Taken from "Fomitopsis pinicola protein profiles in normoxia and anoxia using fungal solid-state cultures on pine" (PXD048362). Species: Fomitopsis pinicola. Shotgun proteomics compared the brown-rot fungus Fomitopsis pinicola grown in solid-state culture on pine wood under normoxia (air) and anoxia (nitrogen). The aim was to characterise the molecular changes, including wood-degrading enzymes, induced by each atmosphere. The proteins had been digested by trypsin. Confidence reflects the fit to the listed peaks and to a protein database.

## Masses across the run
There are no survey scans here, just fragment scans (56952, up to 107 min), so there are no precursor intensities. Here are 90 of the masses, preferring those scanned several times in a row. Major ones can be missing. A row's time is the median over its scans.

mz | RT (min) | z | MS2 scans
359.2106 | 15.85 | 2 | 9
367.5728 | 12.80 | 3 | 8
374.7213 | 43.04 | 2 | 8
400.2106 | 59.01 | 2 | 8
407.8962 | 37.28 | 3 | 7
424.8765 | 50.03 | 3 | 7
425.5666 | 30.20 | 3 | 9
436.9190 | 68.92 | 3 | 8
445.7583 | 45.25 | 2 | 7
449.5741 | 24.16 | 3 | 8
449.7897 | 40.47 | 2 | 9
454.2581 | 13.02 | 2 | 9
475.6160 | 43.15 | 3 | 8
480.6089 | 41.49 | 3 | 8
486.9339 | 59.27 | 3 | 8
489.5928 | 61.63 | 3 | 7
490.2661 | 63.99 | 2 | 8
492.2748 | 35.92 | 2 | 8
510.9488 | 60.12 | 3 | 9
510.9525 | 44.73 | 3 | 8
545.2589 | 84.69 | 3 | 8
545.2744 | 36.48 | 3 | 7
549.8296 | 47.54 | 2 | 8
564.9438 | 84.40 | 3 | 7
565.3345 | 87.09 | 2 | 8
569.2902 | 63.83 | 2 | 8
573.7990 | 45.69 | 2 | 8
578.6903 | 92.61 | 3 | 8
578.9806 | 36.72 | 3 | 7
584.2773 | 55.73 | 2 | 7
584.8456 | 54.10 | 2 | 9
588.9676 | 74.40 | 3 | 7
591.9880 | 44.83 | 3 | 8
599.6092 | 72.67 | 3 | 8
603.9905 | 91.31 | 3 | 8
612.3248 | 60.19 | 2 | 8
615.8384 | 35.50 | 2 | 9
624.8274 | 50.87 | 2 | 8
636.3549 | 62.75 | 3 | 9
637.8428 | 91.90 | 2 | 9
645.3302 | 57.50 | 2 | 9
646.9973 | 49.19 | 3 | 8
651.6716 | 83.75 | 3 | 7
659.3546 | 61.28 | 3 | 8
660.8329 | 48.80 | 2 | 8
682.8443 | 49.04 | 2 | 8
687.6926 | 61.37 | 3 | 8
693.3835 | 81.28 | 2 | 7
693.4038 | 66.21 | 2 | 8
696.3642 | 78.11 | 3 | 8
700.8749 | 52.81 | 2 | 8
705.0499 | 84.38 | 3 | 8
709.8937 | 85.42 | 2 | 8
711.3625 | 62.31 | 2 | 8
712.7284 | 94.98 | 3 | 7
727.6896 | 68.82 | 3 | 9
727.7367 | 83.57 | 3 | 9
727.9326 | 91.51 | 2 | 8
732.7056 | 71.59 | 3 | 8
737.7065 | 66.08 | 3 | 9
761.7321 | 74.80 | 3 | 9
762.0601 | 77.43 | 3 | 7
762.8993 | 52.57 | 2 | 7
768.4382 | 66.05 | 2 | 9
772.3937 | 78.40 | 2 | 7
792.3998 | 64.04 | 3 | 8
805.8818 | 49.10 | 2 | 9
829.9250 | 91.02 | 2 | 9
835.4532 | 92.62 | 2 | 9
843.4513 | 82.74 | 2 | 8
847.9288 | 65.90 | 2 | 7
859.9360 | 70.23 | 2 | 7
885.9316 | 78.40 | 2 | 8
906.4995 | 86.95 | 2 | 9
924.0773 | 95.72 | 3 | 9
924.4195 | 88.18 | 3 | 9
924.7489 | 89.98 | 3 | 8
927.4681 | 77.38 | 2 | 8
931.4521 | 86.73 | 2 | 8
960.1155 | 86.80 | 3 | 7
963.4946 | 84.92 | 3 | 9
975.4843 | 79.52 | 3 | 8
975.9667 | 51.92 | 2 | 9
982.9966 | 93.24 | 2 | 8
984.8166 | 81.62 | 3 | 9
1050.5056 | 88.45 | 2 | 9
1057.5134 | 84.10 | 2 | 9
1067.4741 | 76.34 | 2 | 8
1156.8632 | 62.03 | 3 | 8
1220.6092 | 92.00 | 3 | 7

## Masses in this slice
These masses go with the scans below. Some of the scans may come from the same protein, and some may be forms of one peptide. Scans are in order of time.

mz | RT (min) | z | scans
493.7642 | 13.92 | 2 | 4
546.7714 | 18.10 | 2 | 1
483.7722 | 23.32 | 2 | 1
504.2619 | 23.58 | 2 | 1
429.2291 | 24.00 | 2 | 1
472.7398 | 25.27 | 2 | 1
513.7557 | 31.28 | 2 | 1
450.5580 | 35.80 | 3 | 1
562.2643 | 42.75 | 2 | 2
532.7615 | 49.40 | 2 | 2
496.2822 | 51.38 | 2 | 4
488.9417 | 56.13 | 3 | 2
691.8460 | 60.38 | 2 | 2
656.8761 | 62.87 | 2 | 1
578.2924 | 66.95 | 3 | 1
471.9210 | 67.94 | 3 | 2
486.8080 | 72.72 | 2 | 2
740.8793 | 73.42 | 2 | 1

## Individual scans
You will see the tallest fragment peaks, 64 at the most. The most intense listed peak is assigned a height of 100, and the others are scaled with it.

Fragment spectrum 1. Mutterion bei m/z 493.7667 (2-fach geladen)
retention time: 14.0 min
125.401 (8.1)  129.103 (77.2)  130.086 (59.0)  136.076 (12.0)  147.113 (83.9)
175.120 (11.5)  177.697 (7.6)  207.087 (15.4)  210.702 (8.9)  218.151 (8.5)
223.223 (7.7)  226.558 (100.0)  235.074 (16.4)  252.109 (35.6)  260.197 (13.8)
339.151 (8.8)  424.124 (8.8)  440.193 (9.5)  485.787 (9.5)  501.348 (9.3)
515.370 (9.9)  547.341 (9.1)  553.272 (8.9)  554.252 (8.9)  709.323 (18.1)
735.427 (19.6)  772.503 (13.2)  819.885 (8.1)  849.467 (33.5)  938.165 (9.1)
Fragment ions: 147.113: y1 +K; 260.197: y2 +L; 547.341: y5 +LSS; 735.427: y7 +ST; 849.467: y8 +N; 252.109: b2 +HN; 440.193: b4 +ST; 553.272: b5 +L; 129.103: y1-H2O; 130.086: y1-NH3; 709.323: b7-H2O
Peptide call: HNSTLSSLK - firm, 99%

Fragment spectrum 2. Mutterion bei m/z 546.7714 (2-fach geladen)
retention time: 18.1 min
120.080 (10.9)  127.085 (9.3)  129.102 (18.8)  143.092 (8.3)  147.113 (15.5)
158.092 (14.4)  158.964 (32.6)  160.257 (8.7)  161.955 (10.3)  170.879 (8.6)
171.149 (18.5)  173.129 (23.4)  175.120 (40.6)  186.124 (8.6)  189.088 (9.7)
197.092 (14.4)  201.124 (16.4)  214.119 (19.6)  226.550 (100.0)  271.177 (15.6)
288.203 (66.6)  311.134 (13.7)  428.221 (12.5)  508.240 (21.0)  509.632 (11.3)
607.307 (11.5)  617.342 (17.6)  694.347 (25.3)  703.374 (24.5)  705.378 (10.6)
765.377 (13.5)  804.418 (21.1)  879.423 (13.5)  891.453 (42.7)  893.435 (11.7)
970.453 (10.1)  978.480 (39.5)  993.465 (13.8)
Fragment ions: 147.113: y1 +K; 508.240: y4 +TEM; 607.307: y5 +V; 694.347: y6 +S; 765.377: y7 +A; 879.423: y8 +N; 993.465: y9 +N; 214.119: b2 +VN; 129.102: y1-H2O; 197.092: b2-NH3; 311.134: b3-NH3; 186.124: a2
Peptide call: VNNASVTEMK - firm, 99%
Likely co-fragmented peptide: LSSTTNAEIR [z=2] - 175.120: y1; 201.124: b2; 288.203: y2; 703.374: y6; 804.418: y7; 891.453: y8; 978.480: y9

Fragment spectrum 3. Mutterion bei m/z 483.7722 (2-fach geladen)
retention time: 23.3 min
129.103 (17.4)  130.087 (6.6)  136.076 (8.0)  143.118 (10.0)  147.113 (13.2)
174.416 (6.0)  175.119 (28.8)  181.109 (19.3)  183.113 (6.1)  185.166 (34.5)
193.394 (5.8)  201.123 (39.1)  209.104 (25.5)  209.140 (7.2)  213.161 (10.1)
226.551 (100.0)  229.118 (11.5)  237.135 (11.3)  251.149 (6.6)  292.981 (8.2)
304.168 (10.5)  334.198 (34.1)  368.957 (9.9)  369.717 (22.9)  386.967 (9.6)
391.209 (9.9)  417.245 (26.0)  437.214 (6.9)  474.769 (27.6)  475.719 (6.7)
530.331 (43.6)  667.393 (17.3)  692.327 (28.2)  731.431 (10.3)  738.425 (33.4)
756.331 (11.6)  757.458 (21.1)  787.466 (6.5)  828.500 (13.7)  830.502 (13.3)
Fragment ions: 175.119: y1 +R; 417.245: y3 +LE; 530.331: y4 +L; 667.393: y5 +H; 334.198: y5++; 738.425: y6 +A; 369.717: y6++; 229.118: b2 +EV; 437.214: b4 +AH; 201.123: a2; 474.769: precursor-H2O++
Peptide call: EVAHLLER - firm, 99%

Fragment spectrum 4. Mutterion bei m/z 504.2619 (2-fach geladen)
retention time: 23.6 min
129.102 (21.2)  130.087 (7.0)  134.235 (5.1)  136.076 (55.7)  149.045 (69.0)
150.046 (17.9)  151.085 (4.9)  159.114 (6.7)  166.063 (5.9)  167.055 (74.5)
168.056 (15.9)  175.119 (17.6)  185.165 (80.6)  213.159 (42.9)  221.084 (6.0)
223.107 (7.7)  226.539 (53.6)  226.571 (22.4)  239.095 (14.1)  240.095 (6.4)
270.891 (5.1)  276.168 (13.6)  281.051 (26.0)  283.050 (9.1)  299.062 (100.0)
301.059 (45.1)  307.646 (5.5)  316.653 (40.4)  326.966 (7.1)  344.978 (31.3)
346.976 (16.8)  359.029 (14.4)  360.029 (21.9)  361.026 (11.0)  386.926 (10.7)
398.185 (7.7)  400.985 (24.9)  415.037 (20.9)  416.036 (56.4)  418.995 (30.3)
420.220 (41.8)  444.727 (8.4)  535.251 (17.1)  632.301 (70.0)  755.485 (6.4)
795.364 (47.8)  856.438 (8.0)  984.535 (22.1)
Fragment ions: 175.119: y1 +R; 276.168: y2 +T; 420.220: y4 +GS; 535.251: y5 +D; 632.301: y6 +P; 316.653: y6++; 795.364: y7 +Y; 398.185: y7++; 213.159: b2 +VI; 307.646: y6-H2O++; 185.165: a2; 136.076: immonium Y
Peptide call: VIYPDGSTR - firm, 99%

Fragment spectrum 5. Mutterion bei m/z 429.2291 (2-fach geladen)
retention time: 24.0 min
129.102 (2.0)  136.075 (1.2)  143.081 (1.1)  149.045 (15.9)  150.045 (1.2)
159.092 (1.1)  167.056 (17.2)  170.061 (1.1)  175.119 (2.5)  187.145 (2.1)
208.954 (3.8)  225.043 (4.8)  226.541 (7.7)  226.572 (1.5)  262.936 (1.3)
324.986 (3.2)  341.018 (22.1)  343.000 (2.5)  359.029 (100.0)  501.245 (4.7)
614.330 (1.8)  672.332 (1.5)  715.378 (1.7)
Fragment ions: 175.119: y1 +R; 501.245: y3 +YY; 614.330: y4 +I; 715.378: y5 +T; 143.081: b2 +AA; 136.075: immonium Y
Peptide call: AATIYYR - good, 90%

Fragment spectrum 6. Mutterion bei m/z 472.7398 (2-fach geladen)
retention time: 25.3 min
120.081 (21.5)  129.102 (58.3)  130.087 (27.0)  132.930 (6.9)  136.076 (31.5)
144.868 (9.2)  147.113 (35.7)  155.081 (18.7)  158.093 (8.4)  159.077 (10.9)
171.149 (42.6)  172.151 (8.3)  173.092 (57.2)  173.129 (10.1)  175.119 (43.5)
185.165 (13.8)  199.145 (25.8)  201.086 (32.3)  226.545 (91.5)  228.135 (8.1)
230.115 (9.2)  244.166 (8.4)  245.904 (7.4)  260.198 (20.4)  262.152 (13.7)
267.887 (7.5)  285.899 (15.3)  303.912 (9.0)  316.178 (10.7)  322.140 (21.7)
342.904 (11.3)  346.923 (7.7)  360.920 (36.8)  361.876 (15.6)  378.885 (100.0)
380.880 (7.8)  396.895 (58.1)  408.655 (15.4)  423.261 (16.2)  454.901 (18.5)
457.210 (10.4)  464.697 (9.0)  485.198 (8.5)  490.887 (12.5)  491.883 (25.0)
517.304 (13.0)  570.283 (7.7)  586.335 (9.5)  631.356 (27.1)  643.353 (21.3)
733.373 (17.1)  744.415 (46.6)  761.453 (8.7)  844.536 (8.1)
Fragment ions: 147.113: y1 +K; 260.198: y2 +I; 423.261: y3 +Y; 586.335: y4 +Y; 643.353: y5 +G; 201.086: b2 +AE; 129.102: y1-H2O; 130.087: y1-NH3; 173.092: a2; 322.140: int. TGY; 136.076: immonium Y
Peptide call: AETGYYIK - firm, 99%

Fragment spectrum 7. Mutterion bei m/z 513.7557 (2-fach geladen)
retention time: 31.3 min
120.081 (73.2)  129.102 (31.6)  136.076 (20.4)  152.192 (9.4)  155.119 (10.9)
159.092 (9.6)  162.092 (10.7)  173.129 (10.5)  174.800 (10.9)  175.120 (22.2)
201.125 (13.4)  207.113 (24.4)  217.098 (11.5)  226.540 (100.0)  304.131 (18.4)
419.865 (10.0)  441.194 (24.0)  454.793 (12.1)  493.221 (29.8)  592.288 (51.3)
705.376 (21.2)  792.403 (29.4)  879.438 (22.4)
Fragment ions: 175.120: y1 +R; 493.221: y4 +GC[Carbamidomethyl]T; 592.288: y5 +V; 705.376: y6 +I; 792.403: y7 +S; 879.438: y8 +S; 217.098: b2-H2O; 304.131: b3-H2O; 207.113: a2; 173.129: int. SI-CO; 201.125: int. SI; 120.081: immonium F
Peptide call: FSSIVGC[Carbamidomethyl]TR - firm, 99%

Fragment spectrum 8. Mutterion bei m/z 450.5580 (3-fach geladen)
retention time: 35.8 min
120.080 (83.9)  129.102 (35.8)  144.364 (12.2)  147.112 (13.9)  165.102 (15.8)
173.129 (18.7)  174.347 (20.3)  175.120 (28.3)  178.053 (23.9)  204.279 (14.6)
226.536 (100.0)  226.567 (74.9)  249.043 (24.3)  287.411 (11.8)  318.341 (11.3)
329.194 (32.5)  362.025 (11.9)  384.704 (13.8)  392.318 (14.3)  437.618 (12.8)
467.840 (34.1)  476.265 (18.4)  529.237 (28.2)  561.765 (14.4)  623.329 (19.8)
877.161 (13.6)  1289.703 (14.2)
Fragment ions: 175.120: y1 +R; 329.194: y3 +PG; 165.102: y3++; 476.265: y4 +F; 623.329: y5 +F; 529.237: b4; 120.080: immonium F
Peptide call: ERQDPTFFPGR - firm, 99%

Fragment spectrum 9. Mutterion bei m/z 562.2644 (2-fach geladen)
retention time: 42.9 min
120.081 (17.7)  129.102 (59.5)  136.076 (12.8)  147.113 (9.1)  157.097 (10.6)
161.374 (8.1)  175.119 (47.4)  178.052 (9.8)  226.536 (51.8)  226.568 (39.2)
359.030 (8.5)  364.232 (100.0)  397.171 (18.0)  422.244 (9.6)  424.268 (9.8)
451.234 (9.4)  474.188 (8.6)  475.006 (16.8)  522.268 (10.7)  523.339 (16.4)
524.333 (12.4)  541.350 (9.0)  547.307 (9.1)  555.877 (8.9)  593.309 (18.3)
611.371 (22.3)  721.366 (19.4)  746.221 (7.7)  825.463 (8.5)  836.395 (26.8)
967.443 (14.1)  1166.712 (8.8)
Fragment ions: 175.119: y1 +R; 451.234: y3 +FE; 522.268: y4 +A; 593.309: y5 +A; 721.366: y6 +Q; 836.395: y7 +D; 967.443: y8 +M; 157.097: b2 +GV; 129.102: a2; 120.081: immonium F
Peptide call: GVMDQAAFER - firm, 99%

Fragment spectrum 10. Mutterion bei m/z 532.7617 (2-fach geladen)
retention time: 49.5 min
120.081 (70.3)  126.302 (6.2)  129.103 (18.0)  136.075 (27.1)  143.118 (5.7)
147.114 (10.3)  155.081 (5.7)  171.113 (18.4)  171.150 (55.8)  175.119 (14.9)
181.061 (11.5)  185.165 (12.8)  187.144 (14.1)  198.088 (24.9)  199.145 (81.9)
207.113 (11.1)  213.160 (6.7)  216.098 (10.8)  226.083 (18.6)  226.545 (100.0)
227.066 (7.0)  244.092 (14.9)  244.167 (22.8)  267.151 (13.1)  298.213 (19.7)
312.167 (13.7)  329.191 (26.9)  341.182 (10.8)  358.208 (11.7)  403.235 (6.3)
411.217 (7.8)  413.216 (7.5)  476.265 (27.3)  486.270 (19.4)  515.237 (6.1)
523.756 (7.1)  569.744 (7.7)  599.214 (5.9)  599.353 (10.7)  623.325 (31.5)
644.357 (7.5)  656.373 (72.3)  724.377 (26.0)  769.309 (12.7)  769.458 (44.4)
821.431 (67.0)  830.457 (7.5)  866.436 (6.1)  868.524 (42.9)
Compared with scan 8, the neutral mass is about 285.14 Da lighter. Shared peaks include scan 8's y1, y3, y4 and y5. Moved by the same mass: scan 8's b4 to 244.092 (b2 here).
Fragment ions: 175.119: y1 +R; 329.191: y3 +PG; 476.265: y4 +F; 623.325: y5 +F; 312.167: y5++; 724.377: y6 +T; 821.431: y7 +P; 411.217: y7++; 244.092: b2 +QD; 226.083: b2-H2O; 227.066: b2-NH3; 216.098: a2; 523.756: precursor-H2O++; 120.081: immonium F
Peptide call: QDPTFFPGR - firm, 99%

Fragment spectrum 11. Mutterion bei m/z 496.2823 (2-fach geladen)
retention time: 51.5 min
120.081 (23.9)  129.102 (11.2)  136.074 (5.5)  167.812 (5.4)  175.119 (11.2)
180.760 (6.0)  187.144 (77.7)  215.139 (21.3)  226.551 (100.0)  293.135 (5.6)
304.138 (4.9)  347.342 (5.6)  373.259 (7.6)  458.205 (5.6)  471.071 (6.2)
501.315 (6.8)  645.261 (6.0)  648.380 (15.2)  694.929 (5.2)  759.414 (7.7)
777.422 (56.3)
Fragment ions: 175.119: y1 +R; 373.259: y3 +VV; 501.315: y4 +Q; 648.380: y5 +F; 777.422: y6 +E; 215.139: b2 +TL; 759.414: y6-H2O; 187.144: a2; 120.081: immonium F
Peptide call: TLEFQVVR - firm, 99%

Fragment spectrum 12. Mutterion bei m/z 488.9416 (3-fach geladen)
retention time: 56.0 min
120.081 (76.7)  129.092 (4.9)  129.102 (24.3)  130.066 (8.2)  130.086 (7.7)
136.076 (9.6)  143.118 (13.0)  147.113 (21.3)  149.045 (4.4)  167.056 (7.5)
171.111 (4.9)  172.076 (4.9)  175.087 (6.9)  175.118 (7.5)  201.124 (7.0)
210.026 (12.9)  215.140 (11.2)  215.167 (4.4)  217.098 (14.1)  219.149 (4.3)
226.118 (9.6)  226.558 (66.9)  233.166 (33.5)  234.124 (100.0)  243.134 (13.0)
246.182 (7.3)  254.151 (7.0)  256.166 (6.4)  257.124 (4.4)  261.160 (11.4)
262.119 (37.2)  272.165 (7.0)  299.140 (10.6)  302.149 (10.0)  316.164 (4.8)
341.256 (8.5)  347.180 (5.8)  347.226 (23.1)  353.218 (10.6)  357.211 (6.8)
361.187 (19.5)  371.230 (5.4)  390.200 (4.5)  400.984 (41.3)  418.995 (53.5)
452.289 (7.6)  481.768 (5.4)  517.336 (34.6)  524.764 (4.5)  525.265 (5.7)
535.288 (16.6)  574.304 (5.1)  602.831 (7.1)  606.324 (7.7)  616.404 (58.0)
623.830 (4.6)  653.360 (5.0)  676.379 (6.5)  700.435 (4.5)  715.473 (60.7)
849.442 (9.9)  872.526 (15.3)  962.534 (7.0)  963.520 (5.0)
Fragment ions: 147.113: y1 +K; 535.288: y4 +PQY; 606.324: y5 +A; 849.442: y7 +DK; 962.534: y8 +L; 481.768: y8++; 602.831: y10++ +LE; 676.379: y11++ +F; 261.160: b2 +IF; 129.102: y1-H2O; 130.086: y1-NH3; 233.166: a2; 357.211: int. LDK; 390.200: int. FLE; 120.081: immonium F; 136.076: immonium Y
Peptide call: IFLELDKAPQYK - firm, 99%
Likely co-fragmented peptide: NFVVGITVK [z=2] - 246.182: y2; 262.119: b2; 361.187: b3; 517.336: y5; 616.404: y6; 715.473: y7

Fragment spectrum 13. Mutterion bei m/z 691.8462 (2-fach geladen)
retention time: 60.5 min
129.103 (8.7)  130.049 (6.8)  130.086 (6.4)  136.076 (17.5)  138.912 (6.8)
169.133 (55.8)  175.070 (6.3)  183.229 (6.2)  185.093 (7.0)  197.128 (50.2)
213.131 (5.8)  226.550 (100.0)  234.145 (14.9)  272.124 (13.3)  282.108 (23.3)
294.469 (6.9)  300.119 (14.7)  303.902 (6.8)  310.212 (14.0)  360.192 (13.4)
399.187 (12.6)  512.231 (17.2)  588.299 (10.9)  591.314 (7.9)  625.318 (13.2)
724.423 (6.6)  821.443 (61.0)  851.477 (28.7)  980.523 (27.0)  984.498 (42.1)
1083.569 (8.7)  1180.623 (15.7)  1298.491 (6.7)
Fragment ions: 234.145: y2 +SK; 512.231: y4 +YD; 625.318: y5 +I; 821.443: y7 +PV; 984.498: y8 +Y; 1083.569: y9 +V; 1180.623: y10 +P; 300.119: b3 +DSP; 399.187: b4 +V; 129.103: y1-H2O; 130.086: y1-NH3; 282.108: b3-H2O; 175.070: a2; 272.124: a3; 169.133: int. PV-CO; 185.093: int. SP; 197.128: int. PV; 310.212: int. PVI; 360.192: int. PVY; 588.299: int. PVIYD; 136.076: immonium Y
Peptide call: DSPVYPVIYDSK - firm, 99%

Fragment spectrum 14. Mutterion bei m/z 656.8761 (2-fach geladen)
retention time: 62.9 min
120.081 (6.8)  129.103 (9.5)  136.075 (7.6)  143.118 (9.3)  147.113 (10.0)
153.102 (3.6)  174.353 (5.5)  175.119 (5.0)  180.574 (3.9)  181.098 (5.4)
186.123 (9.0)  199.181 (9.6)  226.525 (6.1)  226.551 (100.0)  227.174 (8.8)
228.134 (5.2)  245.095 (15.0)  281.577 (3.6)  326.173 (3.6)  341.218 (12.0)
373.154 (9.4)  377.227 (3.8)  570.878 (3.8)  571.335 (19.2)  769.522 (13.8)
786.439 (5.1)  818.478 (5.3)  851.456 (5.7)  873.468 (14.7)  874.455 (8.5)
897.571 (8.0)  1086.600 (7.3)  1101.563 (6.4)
Fragment ions: 147.113: y1 +K; 786.439: y8; 873.468: y9 +S; 227.174: b2 +IL; 341.218: b3 +N; 129.103: y1-H2O; 199.181: a2
Peptide call: ILNVSGPLDAVSK - good, 90%

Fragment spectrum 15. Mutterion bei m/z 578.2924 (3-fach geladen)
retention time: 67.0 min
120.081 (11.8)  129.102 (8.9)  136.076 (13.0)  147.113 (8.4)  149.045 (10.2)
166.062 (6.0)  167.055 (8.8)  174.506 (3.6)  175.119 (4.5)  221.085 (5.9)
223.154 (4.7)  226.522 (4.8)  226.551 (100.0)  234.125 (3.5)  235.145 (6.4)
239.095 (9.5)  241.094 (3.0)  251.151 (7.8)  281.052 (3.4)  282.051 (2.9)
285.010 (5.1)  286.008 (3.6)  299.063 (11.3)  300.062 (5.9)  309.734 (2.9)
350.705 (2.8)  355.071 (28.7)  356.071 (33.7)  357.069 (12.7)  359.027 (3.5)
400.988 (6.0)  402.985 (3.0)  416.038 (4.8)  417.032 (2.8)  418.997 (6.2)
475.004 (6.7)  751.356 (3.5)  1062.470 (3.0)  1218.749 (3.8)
Fragment ions: nothing assigned
Peptide call: no reliable match

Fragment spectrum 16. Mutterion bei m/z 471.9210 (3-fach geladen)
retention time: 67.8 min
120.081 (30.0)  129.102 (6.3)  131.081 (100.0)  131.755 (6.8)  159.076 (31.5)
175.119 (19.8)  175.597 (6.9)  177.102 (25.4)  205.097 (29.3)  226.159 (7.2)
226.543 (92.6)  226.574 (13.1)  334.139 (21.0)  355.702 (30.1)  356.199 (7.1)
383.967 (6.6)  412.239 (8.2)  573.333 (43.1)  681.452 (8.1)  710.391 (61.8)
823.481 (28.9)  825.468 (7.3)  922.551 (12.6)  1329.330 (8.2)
Fragment ions: 175.119: y1 +R; 573.333: y5; 710.391: y6 +H; 355.702: y6++; 823.481: y7 +I; 412.239: y7++; 922.551: y8 +V; 159.076: b2 +SA; 131.081: a2; 177.102: int. GF-CO; 205.097: int. GF; 334.139: int. GFE; 120.081: immonium F
Peptide call: SAGFEVIHGILDR - firm, 99%

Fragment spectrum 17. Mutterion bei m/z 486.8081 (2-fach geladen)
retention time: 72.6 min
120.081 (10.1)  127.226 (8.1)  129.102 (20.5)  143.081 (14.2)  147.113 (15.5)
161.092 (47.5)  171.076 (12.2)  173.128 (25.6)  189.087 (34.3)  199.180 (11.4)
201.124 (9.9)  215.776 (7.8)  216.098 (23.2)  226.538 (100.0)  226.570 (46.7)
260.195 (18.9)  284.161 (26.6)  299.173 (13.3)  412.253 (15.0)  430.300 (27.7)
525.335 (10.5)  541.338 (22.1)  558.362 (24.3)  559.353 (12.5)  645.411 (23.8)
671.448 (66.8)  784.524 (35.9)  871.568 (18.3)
Fragment ions: 147.113: y1 +K; 260.195: y2 +L; 430.300: y4 +GL; 558.362: y5 +Q; 671.448: y6 +L; 784.524: y7 +L; 871.568: y8 +S; 189.087: b2 +TS; 129.102: y1-H2O; 541.338: y5-NH3; 171.076: b2-H2O; 284.161: b3-H2O; 161.092: a2; 173.128: int. SL-CO; 201.124: int. SL; 299.173: int. LQG; 412.253: int. LLQG
Peptide call: TSLLQGLLK - firm, 99%

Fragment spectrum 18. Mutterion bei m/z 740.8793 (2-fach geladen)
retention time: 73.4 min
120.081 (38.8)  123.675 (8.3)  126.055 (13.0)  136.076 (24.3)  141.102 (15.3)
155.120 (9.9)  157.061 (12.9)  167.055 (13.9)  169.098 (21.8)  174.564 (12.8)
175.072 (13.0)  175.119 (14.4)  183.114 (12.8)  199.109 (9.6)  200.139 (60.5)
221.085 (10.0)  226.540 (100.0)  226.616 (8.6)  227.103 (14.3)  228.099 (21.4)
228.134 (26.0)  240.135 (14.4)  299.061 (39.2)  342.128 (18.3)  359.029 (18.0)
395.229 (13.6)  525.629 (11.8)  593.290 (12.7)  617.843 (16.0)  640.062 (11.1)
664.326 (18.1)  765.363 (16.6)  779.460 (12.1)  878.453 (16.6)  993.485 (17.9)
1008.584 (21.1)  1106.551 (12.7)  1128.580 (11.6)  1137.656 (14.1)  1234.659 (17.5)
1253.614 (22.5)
Fragment ions: 664.326: y6; 765.363: y7 +T; 878.453: y8 +I; 993.485: y9 +D; 1106.551: y10 +I; 1253.614: y11 +F; 228.134: b2 +NI; 200.139: a2; 120.081: immonium F
Peptide call: NIFIDITATDETK - firm, 99%

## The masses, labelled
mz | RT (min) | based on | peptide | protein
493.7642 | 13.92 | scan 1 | HNSTLSSLK | Phenylalanine--tRNA ligase beta subunit (S8DIW7)
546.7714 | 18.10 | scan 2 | VNNASVTEMK | Signal peptidase complex subunit 2 (S8FV46)
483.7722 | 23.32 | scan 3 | EVAHLLER | Phenylalanine--tRNA ligase beta subunit (S8DIW7)
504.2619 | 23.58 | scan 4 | VIYPDGSTR | Phenylalanine--tRNA ligase beta subunit (S8DIW7)
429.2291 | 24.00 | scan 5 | AATIYYR | Phenylalanine--tRNA ligase beta subunit (S8DIW7)
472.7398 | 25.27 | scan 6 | AETGYYIK | Phenylalanine--tRNA ligase beta subunit (S8DIW7)
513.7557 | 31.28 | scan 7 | FSSIVGC[Carbamidomethyl]TR | Glycoside hydrolase family 88 protein (S8E1D1)
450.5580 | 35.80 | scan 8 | ERQDPTFFPGR | Phenylalanine--tRNA ligase beta subunit (S8DIW7)
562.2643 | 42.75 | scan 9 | GVMDQAAFER | Signal peptidase complex subunit 2 (S8FV46)
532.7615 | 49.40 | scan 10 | QDPTFFPGR | Phenylalanine--tRNA ligase beta subunit (S8DIW7)
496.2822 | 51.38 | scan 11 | TLEFQVVR | Phenylalanine--tRNA ligase beta subunit (S8DIW7)
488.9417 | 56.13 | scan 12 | IFLELDKAPQYK | Phenylalanine--tRNA ligase beta subunit (S8DIW7)
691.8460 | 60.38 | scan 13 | DSPVYPVIYDSK | Phenylalanine--tRNA ligase beta subunit (S8DIW7)
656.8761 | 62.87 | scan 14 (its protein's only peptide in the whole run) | ILNVSGPLDAVSK | Eukaryotic type KH-domain (KH-domain type I) (A0A165S1T2) (rests on one peptide)
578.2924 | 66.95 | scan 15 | no label | -
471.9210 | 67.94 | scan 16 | SAGFEVIHGILDR | Phenylalanine--tRNA ligase beta subunit (S8DIW7)
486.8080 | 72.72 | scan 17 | TSLLQGLLK | Phenylalanine--tRNA ligase beta subunit (S8DIW7)
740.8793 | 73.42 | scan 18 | NIFIDITATDETK | Phenylalanine--tRNA ligase beta subunit (S8DIW7)

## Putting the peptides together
- Scans 1, 3, 4, 5, 6, 8, 10, 11, 12, 13, 16, 17 and 18: 13 peptides of Phenylalanine--tRNA ligase beta subunit (FOMPIDRAFT_1026498, S8DIW7, Fomitopsis schrenkii). These scans cover residues 81-92, 214-225, 248-260, 287-295, 324-331, 443-459, 504-516, 533-558 and 565-573 of its 631 residues.
- Scans 2 and 9: 2 peptides of Signal peptidase complex subunit 2 (FOMPIDRAFT_1022959, S8FV46, Fomitopsis schrenkii). These scans cover residues 50-59 and 212-221 of its 236 residues.